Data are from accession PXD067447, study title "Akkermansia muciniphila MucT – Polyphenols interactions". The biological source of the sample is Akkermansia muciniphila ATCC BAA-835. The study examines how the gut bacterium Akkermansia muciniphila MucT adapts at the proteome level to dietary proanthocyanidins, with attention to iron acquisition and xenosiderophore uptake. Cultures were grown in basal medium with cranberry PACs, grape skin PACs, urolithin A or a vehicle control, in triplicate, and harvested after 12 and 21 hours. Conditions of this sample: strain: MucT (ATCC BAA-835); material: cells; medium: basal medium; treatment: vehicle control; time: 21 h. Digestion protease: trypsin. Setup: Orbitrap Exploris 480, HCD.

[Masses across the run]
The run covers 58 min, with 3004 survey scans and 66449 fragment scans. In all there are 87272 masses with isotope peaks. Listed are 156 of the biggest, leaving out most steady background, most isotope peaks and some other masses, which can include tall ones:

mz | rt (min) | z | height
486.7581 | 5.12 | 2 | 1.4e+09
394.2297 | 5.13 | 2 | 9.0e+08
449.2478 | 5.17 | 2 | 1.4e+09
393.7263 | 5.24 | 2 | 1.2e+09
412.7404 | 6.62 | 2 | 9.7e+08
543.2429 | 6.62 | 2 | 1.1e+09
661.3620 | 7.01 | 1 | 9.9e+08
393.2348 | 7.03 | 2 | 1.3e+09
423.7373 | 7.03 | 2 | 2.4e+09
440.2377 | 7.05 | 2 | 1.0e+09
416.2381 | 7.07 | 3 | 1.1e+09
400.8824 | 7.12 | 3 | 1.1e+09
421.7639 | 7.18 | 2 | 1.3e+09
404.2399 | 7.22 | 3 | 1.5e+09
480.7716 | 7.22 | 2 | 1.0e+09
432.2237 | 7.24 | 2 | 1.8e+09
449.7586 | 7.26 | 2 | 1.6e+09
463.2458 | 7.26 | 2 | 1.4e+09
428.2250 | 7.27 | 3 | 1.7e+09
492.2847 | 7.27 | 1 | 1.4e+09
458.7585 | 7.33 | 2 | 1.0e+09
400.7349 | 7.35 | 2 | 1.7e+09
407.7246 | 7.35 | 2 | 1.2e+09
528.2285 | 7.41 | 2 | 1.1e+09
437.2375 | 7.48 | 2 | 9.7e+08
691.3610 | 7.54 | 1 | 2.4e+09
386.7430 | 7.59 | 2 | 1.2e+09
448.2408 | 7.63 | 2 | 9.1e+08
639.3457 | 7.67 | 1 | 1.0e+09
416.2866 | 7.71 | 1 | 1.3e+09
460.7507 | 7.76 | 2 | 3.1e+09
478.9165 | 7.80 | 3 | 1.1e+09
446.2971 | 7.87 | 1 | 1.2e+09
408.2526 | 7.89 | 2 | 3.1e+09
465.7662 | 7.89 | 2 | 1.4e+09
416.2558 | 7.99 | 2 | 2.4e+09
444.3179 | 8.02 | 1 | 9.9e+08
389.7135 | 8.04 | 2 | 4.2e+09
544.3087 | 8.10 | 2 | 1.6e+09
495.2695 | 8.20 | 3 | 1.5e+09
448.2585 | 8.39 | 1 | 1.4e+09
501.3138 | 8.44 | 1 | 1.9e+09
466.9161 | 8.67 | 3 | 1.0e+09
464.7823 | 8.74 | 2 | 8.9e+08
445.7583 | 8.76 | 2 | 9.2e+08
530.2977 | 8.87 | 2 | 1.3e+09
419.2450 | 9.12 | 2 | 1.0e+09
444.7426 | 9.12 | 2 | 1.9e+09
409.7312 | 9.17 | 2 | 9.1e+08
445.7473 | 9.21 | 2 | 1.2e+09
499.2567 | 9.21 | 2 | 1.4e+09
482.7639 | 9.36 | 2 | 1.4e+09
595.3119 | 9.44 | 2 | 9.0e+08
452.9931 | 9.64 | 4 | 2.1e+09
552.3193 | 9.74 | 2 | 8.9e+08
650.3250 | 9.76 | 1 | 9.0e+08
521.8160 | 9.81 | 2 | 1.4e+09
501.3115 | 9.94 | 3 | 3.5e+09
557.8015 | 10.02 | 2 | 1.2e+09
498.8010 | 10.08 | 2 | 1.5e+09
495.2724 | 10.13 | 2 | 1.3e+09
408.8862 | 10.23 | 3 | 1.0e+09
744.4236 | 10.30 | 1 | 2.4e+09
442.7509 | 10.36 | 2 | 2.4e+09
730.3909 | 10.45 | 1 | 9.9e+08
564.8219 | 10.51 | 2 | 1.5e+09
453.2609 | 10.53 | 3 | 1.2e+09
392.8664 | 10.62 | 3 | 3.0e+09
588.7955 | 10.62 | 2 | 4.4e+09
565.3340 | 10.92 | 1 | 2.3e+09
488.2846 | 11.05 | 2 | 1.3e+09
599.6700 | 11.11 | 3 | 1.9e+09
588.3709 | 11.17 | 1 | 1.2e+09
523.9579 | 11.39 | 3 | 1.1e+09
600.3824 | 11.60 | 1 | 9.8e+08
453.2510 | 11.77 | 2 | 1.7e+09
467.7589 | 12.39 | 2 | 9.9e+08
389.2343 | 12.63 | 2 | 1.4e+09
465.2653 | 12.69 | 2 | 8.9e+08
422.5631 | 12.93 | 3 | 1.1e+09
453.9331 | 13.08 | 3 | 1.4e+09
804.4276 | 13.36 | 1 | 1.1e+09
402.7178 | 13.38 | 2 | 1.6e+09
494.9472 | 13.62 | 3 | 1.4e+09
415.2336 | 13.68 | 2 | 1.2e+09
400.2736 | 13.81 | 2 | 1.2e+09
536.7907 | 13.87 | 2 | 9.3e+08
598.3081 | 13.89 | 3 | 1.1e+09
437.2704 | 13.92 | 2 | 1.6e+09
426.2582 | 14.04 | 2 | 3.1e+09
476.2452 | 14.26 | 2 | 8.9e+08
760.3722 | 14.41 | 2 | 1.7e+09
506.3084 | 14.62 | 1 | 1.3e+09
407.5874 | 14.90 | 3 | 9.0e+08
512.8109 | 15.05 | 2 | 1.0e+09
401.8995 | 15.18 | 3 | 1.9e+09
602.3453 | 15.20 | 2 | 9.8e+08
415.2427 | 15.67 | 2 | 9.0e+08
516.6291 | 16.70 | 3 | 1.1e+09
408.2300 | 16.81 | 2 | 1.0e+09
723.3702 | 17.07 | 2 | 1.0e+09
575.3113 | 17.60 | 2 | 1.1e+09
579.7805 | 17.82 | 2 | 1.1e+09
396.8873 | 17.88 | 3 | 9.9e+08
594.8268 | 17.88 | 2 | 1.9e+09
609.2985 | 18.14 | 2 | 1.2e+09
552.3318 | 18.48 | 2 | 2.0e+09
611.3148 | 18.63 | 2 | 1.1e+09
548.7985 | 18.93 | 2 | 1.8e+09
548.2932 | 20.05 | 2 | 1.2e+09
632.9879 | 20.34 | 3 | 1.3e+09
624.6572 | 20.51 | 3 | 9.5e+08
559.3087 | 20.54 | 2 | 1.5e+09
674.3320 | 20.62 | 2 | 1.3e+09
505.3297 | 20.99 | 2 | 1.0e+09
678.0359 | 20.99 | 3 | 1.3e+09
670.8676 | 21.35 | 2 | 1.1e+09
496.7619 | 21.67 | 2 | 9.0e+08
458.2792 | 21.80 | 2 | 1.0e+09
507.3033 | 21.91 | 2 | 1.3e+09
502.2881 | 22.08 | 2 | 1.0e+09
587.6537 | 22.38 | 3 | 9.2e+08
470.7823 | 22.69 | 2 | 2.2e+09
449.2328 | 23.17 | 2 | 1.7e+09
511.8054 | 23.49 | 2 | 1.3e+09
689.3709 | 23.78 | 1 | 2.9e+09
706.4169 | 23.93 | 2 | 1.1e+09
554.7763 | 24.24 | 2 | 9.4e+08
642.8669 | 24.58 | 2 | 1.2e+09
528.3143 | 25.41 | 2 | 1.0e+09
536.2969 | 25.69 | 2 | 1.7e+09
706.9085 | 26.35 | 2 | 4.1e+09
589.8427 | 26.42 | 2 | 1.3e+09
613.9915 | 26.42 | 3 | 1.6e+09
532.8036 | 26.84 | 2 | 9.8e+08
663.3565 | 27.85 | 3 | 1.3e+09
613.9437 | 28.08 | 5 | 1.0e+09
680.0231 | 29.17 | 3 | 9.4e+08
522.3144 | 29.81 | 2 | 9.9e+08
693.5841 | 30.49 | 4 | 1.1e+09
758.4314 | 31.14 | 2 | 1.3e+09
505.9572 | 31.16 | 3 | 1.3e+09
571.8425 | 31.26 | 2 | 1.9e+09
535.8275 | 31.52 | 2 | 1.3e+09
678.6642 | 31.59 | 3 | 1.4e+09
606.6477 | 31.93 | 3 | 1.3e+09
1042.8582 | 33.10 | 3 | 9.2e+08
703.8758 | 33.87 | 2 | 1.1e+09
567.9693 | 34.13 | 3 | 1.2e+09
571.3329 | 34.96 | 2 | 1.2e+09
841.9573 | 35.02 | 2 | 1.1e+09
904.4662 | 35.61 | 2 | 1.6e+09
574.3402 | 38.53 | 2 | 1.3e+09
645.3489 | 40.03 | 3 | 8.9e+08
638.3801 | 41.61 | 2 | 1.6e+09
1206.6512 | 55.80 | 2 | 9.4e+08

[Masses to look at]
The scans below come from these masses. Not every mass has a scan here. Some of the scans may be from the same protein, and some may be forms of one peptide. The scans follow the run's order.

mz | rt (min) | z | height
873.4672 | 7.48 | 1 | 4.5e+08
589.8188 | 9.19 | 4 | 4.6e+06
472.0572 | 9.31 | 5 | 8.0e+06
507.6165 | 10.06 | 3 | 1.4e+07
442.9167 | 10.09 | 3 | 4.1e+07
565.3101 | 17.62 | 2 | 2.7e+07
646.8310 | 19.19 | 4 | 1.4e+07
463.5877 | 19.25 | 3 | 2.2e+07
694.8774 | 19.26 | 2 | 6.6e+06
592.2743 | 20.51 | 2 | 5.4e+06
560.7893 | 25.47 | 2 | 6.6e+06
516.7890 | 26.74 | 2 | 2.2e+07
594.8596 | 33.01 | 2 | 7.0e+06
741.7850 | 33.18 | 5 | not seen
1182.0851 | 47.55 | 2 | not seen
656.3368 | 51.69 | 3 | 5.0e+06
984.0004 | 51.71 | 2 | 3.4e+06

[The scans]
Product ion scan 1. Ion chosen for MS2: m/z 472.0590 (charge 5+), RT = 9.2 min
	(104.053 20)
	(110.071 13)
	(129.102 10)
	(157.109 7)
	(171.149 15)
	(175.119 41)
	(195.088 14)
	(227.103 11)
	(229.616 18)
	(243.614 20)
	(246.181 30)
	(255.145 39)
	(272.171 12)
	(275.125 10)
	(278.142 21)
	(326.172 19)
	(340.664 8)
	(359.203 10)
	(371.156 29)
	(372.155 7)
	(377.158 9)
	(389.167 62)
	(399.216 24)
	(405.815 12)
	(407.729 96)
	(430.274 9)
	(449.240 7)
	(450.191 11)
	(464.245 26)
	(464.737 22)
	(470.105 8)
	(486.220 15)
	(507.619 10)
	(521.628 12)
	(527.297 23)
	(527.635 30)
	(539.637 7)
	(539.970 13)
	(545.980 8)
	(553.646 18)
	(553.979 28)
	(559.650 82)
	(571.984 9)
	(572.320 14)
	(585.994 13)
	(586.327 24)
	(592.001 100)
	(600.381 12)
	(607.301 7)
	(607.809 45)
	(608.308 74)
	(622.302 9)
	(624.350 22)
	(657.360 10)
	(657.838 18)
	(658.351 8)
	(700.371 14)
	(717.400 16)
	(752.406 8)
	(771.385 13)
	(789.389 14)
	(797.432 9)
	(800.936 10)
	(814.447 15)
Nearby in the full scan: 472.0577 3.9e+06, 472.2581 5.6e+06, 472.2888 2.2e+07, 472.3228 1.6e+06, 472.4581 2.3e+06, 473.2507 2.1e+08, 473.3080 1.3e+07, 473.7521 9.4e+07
Top candidate: HHNPPPPPPRPPHRPQWRR
Conf.: 90%
Interpreted peaks: immonium H = 110.07, y1-H2O = 157.11, y1 = 175.12, b3 2+ = 195.09, b4 2+ = 243.61, b2 = 275.13, b6 2+ = 340.66, b3-H2O = 371.16, b3 = 389.17, b4 = 486.22, y12 3+ = 527.30, y12 3+ iso1 = 527.64, y13 3+ = 559.65, y14 3+ = 592.00, y15 3+ = 624.35

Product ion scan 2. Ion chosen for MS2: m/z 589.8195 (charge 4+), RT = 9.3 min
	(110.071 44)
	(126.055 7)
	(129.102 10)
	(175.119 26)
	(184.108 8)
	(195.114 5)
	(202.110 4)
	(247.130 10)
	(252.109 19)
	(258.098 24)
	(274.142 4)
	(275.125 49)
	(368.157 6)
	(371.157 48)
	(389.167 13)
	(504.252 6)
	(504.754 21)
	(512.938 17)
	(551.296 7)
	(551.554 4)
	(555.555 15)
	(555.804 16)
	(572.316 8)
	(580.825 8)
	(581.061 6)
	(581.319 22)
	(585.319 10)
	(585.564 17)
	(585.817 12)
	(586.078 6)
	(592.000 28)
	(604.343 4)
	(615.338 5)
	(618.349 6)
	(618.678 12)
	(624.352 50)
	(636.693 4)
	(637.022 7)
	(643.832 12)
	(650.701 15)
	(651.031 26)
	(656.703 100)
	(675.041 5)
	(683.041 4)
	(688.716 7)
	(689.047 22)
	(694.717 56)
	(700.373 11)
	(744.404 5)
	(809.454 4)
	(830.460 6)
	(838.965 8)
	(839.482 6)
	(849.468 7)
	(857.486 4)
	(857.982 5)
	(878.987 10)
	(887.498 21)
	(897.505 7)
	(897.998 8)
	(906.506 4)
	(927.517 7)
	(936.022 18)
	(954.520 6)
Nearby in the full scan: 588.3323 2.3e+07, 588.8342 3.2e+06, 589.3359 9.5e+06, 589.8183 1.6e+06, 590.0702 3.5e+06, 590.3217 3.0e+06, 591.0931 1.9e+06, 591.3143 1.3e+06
Same neutral mass as scan 1, at another charge and at about the same time. Recurring here: that scan's b2, b3, y1, y14 3+ and y15 3+.
Top candidate: HHNPPPPPPRPPHRPQWRR
Conf.: 90%
Interpreted peaks: immonium H = 110.07, y1 = 175.12, int PP = 195.11, a2 = 247.13, int HN = 252.11, b2 = 275.13, b3-H2O = 371.16, b3 = 389.17, y18 4+ = 555.56, y18 4+ iso1 = 555.80, prec-H2O 4+ = 585.32, prec-NH3 4+ = 585.56, prec-NH3 4+ iso1 = 585.82, y14 3+ = 592.00, y9 2+ = 615.34, y15 3+ = 624.35, y16 3+ = 656.70, y17 3+ = 694.72, y13-NH3 2+ = 830.46, y13 2+ = 838.97, y14-NH3 2+ = 878.99, y14 2+ = 887.50, y15-NH3 2+ = 927.52, y15 2+ = 936.02

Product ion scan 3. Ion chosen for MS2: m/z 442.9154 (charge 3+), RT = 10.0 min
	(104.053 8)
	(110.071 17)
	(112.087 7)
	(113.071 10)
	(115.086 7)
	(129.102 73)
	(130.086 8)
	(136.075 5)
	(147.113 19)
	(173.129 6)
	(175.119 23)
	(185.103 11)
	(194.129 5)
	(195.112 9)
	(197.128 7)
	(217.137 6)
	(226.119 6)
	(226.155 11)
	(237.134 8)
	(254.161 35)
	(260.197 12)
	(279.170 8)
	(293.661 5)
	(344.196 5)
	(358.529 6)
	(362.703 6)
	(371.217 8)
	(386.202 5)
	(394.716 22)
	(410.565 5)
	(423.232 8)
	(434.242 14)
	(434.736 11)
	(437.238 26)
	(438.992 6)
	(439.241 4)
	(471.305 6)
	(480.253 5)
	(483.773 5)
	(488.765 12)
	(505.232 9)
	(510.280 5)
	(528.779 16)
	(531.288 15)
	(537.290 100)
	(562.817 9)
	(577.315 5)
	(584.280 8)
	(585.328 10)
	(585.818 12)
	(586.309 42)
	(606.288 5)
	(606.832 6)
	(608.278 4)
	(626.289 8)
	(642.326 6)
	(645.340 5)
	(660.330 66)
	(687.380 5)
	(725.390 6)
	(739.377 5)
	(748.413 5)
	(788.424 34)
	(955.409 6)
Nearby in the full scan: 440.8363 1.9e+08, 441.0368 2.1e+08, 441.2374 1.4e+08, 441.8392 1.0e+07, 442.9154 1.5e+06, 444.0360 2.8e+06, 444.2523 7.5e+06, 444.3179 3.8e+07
Top candidate: PRPPHRPQWR
Conf.: 99%
Interpreted peaks: immonium H = 110.07, immonium R-NH3 = 112.09, y1 = 175.12, b2-NH3 = 237.13, b2 = 254.16, y4 2+ = 293.66, y8 3+ = 358.53, b6-NH3 2+ = 362.70, b6 2+ = 371.22, y9 3+ = 410.57, prec-NH3 3+ = 437.24, y7-NH3 2+ = 480.25, b8 2+ = 483.77, y7 2+ = 488.77, y8-NH3 2+ = 528.78, y8 2+ = 537.29, b5 = 585.33, y4 = 586.31, y9-NH3 2+ = 606.83, y5-NH3 = 725.39

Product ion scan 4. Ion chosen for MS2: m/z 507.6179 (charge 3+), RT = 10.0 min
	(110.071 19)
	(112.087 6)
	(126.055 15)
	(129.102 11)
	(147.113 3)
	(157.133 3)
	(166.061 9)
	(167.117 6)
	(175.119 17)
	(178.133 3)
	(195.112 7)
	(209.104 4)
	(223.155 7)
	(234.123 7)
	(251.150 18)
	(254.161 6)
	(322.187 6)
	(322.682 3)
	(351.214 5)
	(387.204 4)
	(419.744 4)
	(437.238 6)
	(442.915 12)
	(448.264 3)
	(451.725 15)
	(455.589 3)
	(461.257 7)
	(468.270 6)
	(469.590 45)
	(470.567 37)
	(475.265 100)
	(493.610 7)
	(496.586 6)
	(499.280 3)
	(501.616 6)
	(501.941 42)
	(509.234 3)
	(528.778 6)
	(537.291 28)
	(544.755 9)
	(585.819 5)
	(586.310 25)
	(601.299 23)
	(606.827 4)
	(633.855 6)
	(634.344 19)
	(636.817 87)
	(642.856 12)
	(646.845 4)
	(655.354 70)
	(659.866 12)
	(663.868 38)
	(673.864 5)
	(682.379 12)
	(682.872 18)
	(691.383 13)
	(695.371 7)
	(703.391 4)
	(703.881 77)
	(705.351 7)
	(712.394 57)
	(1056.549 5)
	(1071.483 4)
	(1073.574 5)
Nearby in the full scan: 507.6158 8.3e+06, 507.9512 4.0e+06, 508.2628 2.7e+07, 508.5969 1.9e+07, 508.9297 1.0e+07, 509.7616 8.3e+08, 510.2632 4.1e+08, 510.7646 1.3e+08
Relative to scan 3, this peptide measures about 194.11 Da heavier. Shared peaks include scan 3's y1, y4 and y8 2+. Shifted by that mass, divided by the ion's charge: that scan's b2 to 448.26 (b4 here), b6 2+ to 468.27 (b8 2+ here), y9 3+ to 475.27 (y11 3+ here).
Top candidate: PPPRPPHRPQWR
Conf.: 75%
Interpreted peaks: immonium H = 110.07, immonium R-NH3 = 112.09, a2 = 167.12, y1 = 175.12, b2 = 195.11, int PR = 254.16, int PPR = 351.21, y10 3+ = 442.92, b4 = 448.26, b8 2+ = 468.27, y11 3+ = 475.27, prec-H2O 3+ = 501.62, prec-NH3 3+ = 501.94, y8-NH3 2+ = 528.78, y8 2+ = 537.29, y4 = 586.31, y9-NH3 2+ = 606.83, y10-NH3 2+ = 655.35, y10 2+ = 663.87, b11 2+ = 673.86, int PPRPPH = 682.38, y11-NH3 2+ = 703.88, y11 2+ = 712.39, y8-NH3 = 1056.55, y8 = 1073.57

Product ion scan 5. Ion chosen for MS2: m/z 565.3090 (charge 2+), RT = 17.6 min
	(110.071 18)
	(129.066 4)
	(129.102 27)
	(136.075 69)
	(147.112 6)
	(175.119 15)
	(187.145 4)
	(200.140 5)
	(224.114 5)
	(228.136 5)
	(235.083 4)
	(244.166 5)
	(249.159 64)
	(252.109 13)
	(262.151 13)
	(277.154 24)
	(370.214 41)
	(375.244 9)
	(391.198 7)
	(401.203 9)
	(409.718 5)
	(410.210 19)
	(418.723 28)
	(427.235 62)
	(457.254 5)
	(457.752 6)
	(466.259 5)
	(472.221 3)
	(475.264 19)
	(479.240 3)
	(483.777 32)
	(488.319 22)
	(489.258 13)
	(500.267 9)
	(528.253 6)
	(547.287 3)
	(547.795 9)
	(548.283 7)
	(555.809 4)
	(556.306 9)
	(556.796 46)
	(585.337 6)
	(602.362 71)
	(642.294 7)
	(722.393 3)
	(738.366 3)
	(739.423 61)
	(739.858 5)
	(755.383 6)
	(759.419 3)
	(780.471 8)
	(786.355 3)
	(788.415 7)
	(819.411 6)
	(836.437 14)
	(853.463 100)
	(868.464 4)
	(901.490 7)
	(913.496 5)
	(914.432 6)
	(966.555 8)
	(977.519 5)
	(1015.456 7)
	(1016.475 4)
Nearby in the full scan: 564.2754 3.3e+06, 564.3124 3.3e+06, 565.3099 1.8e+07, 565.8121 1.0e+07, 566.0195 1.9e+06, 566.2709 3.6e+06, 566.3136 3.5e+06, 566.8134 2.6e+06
Top candidate: YLNHNLLSR
Conf.: 99%
Interpreted peaks: immonium H = 110.07, immonium Y = 136.08, y1 = 175.12, int LN-CO = 200.14, int NH-CO = 224.11, int LN = 228.14, a2 = 249.16, int NH = 252.11, y2 = 262.15, b2 = 277.15, y6 2+ = 370.21, b3 = 391.20, y7-NH3 2+ = 418.72, y7 2+ = 427.24, y8-NH3 2+ = 475.26, y8 2+ = 483.78, y4 = 488.32, b4 = 528.25, prec-H2O 2+ = 556.31, prec-NH3 2+ = 556.80, y5-NH3 = 585.34, y5 = 602.36, b5 = 642.29, y6-NH3 = 722.39, y6 = 739.42, b6 = 755.38, y7-NH3 = 836.44, y7 = 853.46, b7 = 868.46, y8 = 966.56

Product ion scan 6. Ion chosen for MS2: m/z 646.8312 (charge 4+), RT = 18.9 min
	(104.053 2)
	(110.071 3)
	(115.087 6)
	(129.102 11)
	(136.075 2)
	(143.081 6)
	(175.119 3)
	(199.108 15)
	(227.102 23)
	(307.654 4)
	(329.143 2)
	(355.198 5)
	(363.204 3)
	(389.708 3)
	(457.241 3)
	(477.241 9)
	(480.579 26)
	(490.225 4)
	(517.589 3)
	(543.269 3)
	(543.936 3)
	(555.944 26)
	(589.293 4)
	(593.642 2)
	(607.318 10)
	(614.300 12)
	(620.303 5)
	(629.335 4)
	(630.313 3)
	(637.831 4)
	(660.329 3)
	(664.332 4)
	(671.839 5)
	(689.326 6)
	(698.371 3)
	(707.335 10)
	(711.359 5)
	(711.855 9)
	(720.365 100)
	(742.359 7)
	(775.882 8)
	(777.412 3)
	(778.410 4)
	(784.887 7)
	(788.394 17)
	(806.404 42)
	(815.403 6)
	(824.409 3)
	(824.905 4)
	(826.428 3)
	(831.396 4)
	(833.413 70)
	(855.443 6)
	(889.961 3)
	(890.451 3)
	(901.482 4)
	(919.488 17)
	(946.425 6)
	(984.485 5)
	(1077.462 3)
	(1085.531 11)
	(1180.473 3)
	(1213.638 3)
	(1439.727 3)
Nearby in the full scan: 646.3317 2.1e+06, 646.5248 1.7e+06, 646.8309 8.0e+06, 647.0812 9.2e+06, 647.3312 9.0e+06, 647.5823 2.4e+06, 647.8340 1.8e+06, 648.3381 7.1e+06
Top candidate: FAPN[Deamidated]IYVLDYLNETQQLTAELK
Conf.: 45%
Interpreted peaks: y1-H2O = 129.10, immonium Y = 136.08, y11 2+ = 637.83, b6-H2O = 689.33, b6 = 707.34, a7 = 778.41, b7-H2O = 788.39, b7 = 806.40, y14-H2O 2+ = 824.41, y14-NH3 2+ = 824.91, y14 2+ = 833.41, y15 2+ = 889.96, b8-H2O = 901.48, b8 = 919.49

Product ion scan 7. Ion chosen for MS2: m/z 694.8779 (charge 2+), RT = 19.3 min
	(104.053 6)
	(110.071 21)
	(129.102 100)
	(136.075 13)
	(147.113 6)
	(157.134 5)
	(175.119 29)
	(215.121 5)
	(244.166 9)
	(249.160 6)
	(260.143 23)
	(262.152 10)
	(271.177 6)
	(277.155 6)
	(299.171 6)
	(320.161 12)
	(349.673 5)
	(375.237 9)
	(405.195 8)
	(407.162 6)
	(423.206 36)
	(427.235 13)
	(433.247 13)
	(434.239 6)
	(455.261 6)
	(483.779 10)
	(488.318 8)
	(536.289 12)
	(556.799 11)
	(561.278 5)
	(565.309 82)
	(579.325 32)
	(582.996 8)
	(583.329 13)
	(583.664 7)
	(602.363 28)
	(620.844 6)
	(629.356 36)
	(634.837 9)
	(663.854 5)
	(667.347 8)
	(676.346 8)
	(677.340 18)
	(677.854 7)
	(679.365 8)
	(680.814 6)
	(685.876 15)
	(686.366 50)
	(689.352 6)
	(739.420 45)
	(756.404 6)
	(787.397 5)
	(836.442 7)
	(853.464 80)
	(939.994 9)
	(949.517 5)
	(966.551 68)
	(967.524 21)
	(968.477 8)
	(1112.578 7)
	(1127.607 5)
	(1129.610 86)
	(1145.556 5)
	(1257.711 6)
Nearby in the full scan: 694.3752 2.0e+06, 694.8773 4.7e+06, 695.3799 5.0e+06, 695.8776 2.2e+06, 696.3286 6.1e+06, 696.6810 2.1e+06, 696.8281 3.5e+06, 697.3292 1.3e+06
Against scan 5, the neutral mass is about 259.14 Da heavier. The peaks in common include scan 5's y2, y4, y5, y6, y7, y7 2+, y8 and y8 2+. Shifted by that mass: that scan's b2 to 536.29 (b4 here), b4 to 787.40 (b6 here), b7 to 1127.61 (b9 here).
Top candidate: MKYLNHNLLSR
Conf.: 99%
Interpreted peaks: immonium M = 104.05, immonium H = 110.07, immonium Y = 136.08, y1 = 175.12, int YL-CO = 249.16, b2 = 260.14, y2 = 262.15, int YL = 277.16, y3 = 375.24, b3-H2O = 405.20, b3 = 423.21, y7 2+ = 427.24, y8 2+ = 483.78, y4 = 488.32, b4 = 536.29, y9-NH3 2+ = 556.80, y9 2+ = 565.31, y5 = 602.36, y10-NH3 2+ = 620.84, y10 2+ = 629.36, prec-H2O 2+ = 685.88, prec-NH3 2+ = 686.37, y6 = 739.42, b6 = 787.40, y7-NH3 = 836.44, y7 = 853.46, y8-NH3 = 949.52, y8 = 966.55, y9-NH3 = 1112.58, b9 = 1127.61, y9 = 1129.61, y10 = 1257.71

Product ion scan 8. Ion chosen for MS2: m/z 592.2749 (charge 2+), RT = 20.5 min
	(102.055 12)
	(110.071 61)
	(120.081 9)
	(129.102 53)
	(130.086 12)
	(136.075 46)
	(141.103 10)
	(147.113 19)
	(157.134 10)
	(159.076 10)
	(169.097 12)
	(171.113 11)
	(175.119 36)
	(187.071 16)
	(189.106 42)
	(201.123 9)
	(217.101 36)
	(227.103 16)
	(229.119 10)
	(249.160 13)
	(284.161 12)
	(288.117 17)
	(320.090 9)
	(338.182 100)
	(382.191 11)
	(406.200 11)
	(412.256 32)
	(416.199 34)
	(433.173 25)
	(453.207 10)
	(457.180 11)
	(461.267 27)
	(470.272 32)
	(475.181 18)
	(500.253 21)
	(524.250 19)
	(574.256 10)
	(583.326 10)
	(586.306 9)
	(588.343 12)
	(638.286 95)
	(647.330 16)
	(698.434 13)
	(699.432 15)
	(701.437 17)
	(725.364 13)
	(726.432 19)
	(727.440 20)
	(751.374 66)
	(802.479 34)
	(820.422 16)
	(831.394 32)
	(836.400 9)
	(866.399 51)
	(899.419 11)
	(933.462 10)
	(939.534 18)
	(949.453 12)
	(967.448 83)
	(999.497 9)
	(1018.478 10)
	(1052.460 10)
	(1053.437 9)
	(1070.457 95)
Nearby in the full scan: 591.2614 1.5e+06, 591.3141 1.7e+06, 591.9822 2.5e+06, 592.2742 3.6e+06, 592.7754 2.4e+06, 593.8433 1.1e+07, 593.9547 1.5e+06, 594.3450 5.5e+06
Top candidate: ICTDINADYR
Conf.: 99%
Interpreted peaks: immonium Y = 136.08, int AD-CO = 159.08, y1 = 175.12, int AD = 187.07, a2 = 189.11, int DI-CO = 201.12, b2 = 217.10, int DI = 229.12, int CTD = 320.09, y2 = 338.18, b4 = 433.17, y3 = 453.21, y4 = 524.25, y5 = 638.29, y6 = 751.37, y7 = 866.40, y8 = 967.45, y9-H2O = 1052.46, y9-NH3 = 1053.44, y9 = 1070.46

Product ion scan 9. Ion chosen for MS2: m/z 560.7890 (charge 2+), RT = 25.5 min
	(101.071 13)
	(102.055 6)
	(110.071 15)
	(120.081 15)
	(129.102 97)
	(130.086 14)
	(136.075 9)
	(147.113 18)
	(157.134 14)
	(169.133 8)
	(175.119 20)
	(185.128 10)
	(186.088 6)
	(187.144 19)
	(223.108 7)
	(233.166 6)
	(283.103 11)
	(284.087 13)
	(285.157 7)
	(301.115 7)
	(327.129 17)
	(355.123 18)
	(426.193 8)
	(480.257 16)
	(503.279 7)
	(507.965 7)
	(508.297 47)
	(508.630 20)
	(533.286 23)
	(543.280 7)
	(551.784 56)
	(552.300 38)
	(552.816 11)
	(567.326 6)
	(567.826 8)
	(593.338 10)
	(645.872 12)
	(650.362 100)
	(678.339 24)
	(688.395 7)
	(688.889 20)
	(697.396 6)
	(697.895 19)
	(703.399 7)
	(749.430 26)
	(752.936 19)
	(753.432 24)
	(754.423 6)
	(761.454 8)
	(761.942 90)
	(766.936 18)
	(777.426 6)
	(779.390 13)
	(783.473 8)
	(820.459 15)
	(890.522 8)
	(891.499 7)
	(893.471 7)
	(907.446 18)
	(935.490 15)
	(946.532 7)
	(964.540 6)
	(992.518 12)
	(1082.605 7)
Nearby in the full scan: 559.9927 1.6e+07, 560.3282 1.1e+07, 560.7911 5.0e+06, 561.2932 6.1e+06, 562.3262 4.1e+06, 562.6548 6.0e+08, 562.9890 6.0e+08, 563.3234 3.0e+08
Top candidate: QGDAVGLSFAR
Conf.: 99%
Interpreted peaks: a1 = 101.07, immonium F = 120.08, y1 = 175.12, b2 = 186.09, b3-H2O = 283.10, b3-NH3 = 284.09, b3 = 301.12, b4-NH3 = 355.12, y4 = 480.26, prec-H2O 2+ = 551.78, y5 = 593.34, y6 = 650.36, y7 = 749.43, y8 = 820.46, y9 = 935.49, y10 = 992.52

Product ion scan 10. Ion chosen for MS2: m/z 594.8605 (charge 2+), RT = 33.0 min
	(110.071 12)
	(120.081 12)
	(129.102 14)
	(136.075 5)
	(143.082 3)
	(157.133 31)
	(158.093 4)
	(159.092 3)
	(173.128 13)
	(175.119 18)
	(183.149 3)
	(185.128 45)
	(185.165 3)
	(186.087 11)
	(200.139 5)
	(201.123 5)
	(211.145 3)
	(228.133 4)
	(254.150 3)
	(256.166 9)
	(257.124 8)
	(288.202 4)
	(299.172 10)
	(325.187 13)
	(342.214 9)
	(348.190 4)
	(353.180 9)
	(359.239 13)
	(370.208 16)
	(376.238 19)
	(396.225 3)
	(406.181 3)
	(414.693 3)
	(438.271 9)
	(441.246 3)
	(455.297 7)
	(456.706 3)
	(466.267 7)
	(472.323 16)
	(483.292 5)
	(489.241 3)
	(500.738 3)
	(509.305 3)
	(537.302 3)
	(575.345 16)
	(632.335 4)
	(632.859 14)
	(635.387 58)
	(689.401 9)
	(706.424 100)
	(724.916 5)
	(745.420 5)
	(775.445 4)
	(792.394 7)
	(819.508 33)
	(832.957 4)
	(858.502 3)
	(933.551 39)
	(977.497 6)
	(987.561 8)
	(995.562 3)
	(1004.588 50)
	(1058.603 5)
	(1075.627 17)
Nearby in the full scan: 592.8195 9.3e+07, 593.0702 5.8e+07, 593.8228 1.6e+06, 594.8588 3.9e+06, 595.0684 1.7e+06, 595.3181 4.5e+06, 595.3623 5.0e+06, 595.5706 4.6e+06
Top candidate: LAANLAYIAIR
Conf.: 99%
Interpreted peaks: immonium Y = 136.08, int AA = 143.08, a2 = 157.13, y1-NH3 = 158.09, y1 = 175.12, b2 = 185.13, int AN = 186.09, int NL-CO = 200.14, int NL = 228.13, b3 = 256.17, int AAN = 257.12, y2 = 288.20, int ANL = 299.17, y3-NH3 = 342.21, int LAY = 348.19, b4-NH3 = 353.18, y3 = 359.24, b4 = 370.21, y4-NH3 = 455.30, b5-NH3 = 466.27, y4 = 472.32, b5 = 483.29, b6-NH3 = 537.30, y5 = 635.39, y6-NH3 = 689.40, y6 = 706.42, y7 = 819.51, y8 = 933.55, y9-NH3 = 987.56, y9 = 1004.59, y10-NH3 = 1058.60, y10 = 1075.63

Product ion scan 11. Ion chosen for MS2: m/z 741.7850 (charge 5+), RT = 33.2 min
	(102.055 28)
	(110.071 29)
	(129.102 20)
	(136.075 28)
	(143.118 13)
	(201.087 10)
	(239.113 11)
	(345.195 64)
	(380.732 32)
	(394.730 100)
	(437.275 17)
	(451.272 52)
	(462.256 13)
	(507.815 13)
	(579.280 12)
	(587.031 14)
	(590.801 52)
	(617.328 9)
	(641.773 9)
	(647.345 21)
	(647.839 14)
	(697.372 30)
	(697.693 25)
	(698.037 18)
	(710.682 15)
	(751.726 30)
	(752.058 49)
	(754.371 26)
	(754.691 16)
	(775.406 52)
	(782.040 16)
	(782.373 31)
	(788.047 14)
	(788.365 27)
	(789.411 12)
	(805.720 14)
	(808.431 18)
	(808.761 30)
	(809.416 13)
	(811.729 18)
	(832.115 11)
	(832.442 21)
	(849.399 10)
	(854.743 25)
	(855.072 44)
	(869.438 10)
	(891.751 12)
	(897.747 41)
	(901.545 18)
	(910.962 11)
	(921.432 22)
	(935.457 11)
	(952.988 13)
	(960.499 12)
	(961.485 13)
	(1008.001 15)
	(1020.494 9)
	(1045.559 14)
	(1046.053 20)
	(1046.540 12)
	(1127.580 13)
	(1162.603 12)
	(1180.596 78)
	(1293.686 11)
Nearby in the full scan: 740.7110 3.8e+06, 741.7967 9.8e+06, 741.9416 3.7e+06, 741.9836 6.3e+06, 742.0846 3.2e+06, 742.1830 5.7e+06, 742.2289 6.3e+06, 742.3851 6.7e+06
Top candidate: RPAHLNVLISQMDTHSPQGETVLPDTLHELAER
Conf.: 90%
Interpreted peaks: immonium E = 102.06, immonium H = 110.07, int AE = 201.09, int TH = 239.11, b6 2+ = 345.20, b7 2+ = 394.73, b8 2+ = 451.27, b4 = 462.26, b9 2+ = 507.82, y10 2+ = 590.80, y5 = 617.33, y11 2+ = 647.35, y21 3+ = 782.37, y24 3+ = 897.75, b8 = 901.55, y25 3+ = 935.46, y17 2+ = 952.99, y30 3+ = 1127.58, y10-H2O = 1162.60, y10 = 1180.60, y11 = 1293.69

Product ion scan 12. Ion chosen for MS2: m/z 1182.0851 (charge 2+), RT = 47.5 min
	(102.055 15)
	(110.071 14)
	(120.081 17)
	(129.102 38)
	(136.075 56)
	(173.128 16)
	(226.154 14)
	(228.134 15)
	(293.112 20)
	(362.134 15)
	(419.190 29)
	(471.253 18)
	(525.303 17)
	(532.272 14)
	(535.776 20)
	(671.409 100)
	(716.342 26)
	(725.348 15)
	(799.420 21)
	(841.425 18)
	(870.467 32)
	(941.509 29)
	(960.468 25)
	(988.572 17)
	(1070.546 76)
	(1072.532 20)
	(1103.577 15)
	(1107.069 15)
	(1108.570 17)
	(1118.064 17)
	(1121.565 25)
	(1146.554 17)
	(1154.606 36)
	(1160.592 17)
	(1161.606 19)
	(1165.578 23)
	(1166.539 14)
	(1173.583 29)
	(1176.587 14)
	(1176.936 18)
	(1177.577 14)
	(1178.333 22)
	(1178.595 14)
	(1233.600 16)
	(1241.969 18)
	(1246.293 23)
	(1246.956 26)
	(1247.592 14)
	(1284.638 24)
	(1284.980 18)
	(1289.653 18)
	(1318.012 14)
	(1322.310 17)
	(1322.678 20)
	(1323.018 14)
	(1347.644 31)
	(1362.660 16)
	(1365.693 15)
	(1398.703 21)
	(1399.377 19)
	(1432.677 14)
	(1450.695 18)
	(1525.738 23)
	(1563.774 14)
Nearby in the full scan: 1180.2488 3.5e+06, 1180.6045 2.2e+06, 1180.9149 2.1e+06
Top candidate: KDEFPFALEVQTLPQTCDGPK
Conf.: 45%
Interpreted peaks: immonium E = 102.06, immonium F = 120.08, y1-H2O = 129.10, y2-H2O = 226.15, b14-H2O 2+ = 799.42, prec-NH3 2+ = 1173.58, b10 = 1176.59

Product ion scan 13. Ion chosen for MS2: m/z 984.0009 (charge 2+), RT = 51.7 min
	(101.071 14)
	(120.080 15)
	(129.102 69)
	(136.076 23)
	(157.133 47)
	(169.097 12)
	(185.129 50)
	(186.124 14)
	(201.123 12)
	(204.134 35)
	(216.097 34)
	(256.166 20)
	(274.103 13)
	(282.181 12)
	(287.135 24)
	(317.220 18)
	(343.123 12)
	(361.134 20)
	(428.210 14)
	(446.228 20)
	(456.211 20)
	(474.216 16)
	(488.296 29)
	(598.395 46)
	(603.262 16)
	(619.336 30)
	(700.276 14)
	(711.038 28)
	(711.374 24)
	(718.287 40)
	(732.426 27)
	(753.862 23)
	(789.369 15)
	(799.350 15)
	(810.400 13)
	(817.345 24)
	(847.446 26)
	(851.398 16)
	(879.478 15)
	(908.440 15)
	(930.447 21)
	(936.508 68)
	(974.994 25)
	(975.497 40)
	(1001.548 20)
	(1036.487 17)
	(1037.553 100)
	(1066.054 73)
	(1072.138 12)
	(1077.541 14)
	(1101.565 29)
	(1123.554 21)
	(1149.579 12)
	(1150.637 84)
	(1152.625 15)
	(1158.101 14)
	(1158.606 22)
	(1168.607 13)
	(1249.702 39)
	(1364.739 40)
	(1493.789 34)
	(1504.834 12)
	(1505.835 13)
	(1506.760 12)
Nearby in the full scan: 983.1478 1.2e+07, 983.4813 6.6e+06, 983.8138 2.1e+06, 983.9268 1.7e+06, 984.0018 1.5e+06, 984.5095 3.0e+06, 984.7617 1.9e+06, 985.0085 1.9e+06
Top candidate: TGDSLEDVLTGFLMGRQK
Conf.: 99%
Interpreted peaks: immonium Q = 101.07, immonium F = 120.08, y1-H2O = 129.10, int SL = 201.12, b3 = 274.10, b4-H2O = 343.12, b4 = 361.13, b5-H2O = 456.21, b5 = 474.22, y4 = 488.30, b6 = 603.26, y5 = 619.34, b7-H2O = 700.28, b7 = 718.29, y6 = 732.43, b8-H2O = 799.35, b8 = 817.35, y15 2+ = 847.45, y7 = 879.48, b9 = 930.45, y8 = 936.51, prec-H2O 2+ = 974.99, prec-NH3 2+ = 975.50, y9 = 1037.55, y10 = 1150.64, y11 = 1249.70, y12 = 1364.74, y13 = 1493.79

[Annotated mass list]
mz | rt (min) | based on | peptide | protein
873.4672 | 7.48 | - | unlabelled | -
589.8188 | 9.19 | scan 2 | HHNPPPPPPRPPHRPQWRR | Uncharacterized protein (B2UQZ8)
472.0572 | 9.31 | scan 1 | HHNPPPPPPRPPHRPQWRR | Uncharacterized protein (B2UQZ8)
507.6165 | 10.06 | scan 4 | PPPRPPHRPQWR (uncertain) | Uncharacterized protein (B2UQZ8), if the peptide is right
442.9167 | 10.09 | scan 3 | PRPPHRPQWR | Uncharacterized protein (B2UQZ8)
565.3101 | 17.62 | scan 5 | YLNHNLLSR | DUF58 domain-containing protein (B2UPQ1)
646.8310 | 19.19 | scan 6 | FAPN[Deamidated]IYVLDYLNETQQLTAELK (only a guess) | A2M of Bos taurus, a contaminant, if the peptide is right
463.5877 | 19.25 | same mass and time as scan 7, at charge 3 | MKYLNHNLLSR | DUF58 domain-containing protein (B2UPQ1)
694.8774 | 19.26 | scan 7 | MKYLNHNLLSR | DUF58 domain-containing protein (B2UPQ1)
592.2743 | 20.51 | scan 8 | ICTDINADYR | DUF58 domain-containing protein (B2UPQ1)
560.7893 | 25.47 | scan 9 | QGDAVGLSFAR | DUF58 domain-containing protein (B2UPQ1)
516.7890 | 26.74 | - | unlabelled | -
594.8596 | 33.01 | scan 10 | LAANLAYIAIR | DUF58 domain-containing protein (B2UPQ1)
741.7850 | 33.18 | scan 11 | RPAHLNVLISQMDTHSPQGETVLPDTLHELAER | DUF58 domain-containing protein (B2UPQ1)
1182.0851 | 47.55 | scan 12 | KDEFPFALEVQTLPQTCDGPK (only a guess) | A2M of Bos taurus, a contaminant, if the peptide is right
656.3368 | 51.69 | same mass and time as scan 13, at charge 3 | TGDSLEDVLTGFLMGRQK | DUF58 domain-containing protein (B2UPQ1)
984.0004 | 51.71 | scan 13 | TGDSLEDVLTGFLMGRQK | DUF58 domain-containing protein (B2UPQ1)

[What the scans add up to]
- Scans 1, 2 and 3: 2 peptides of Uncharacterized protein (Amuc_1057, B2UQZ8). These scans cover residues 72-90 of its 90 residues. Scan 4 may belong here too.
- Scans 5, 7, 8, 9, 10, 11 and 13: 7 peptides of DUF58 domain-containing protein (Amuc_2120, B2UPQ1). These scans cover residues 1-11, 108-129, 144-176, 265-274 and 278-295 of its 300 residues.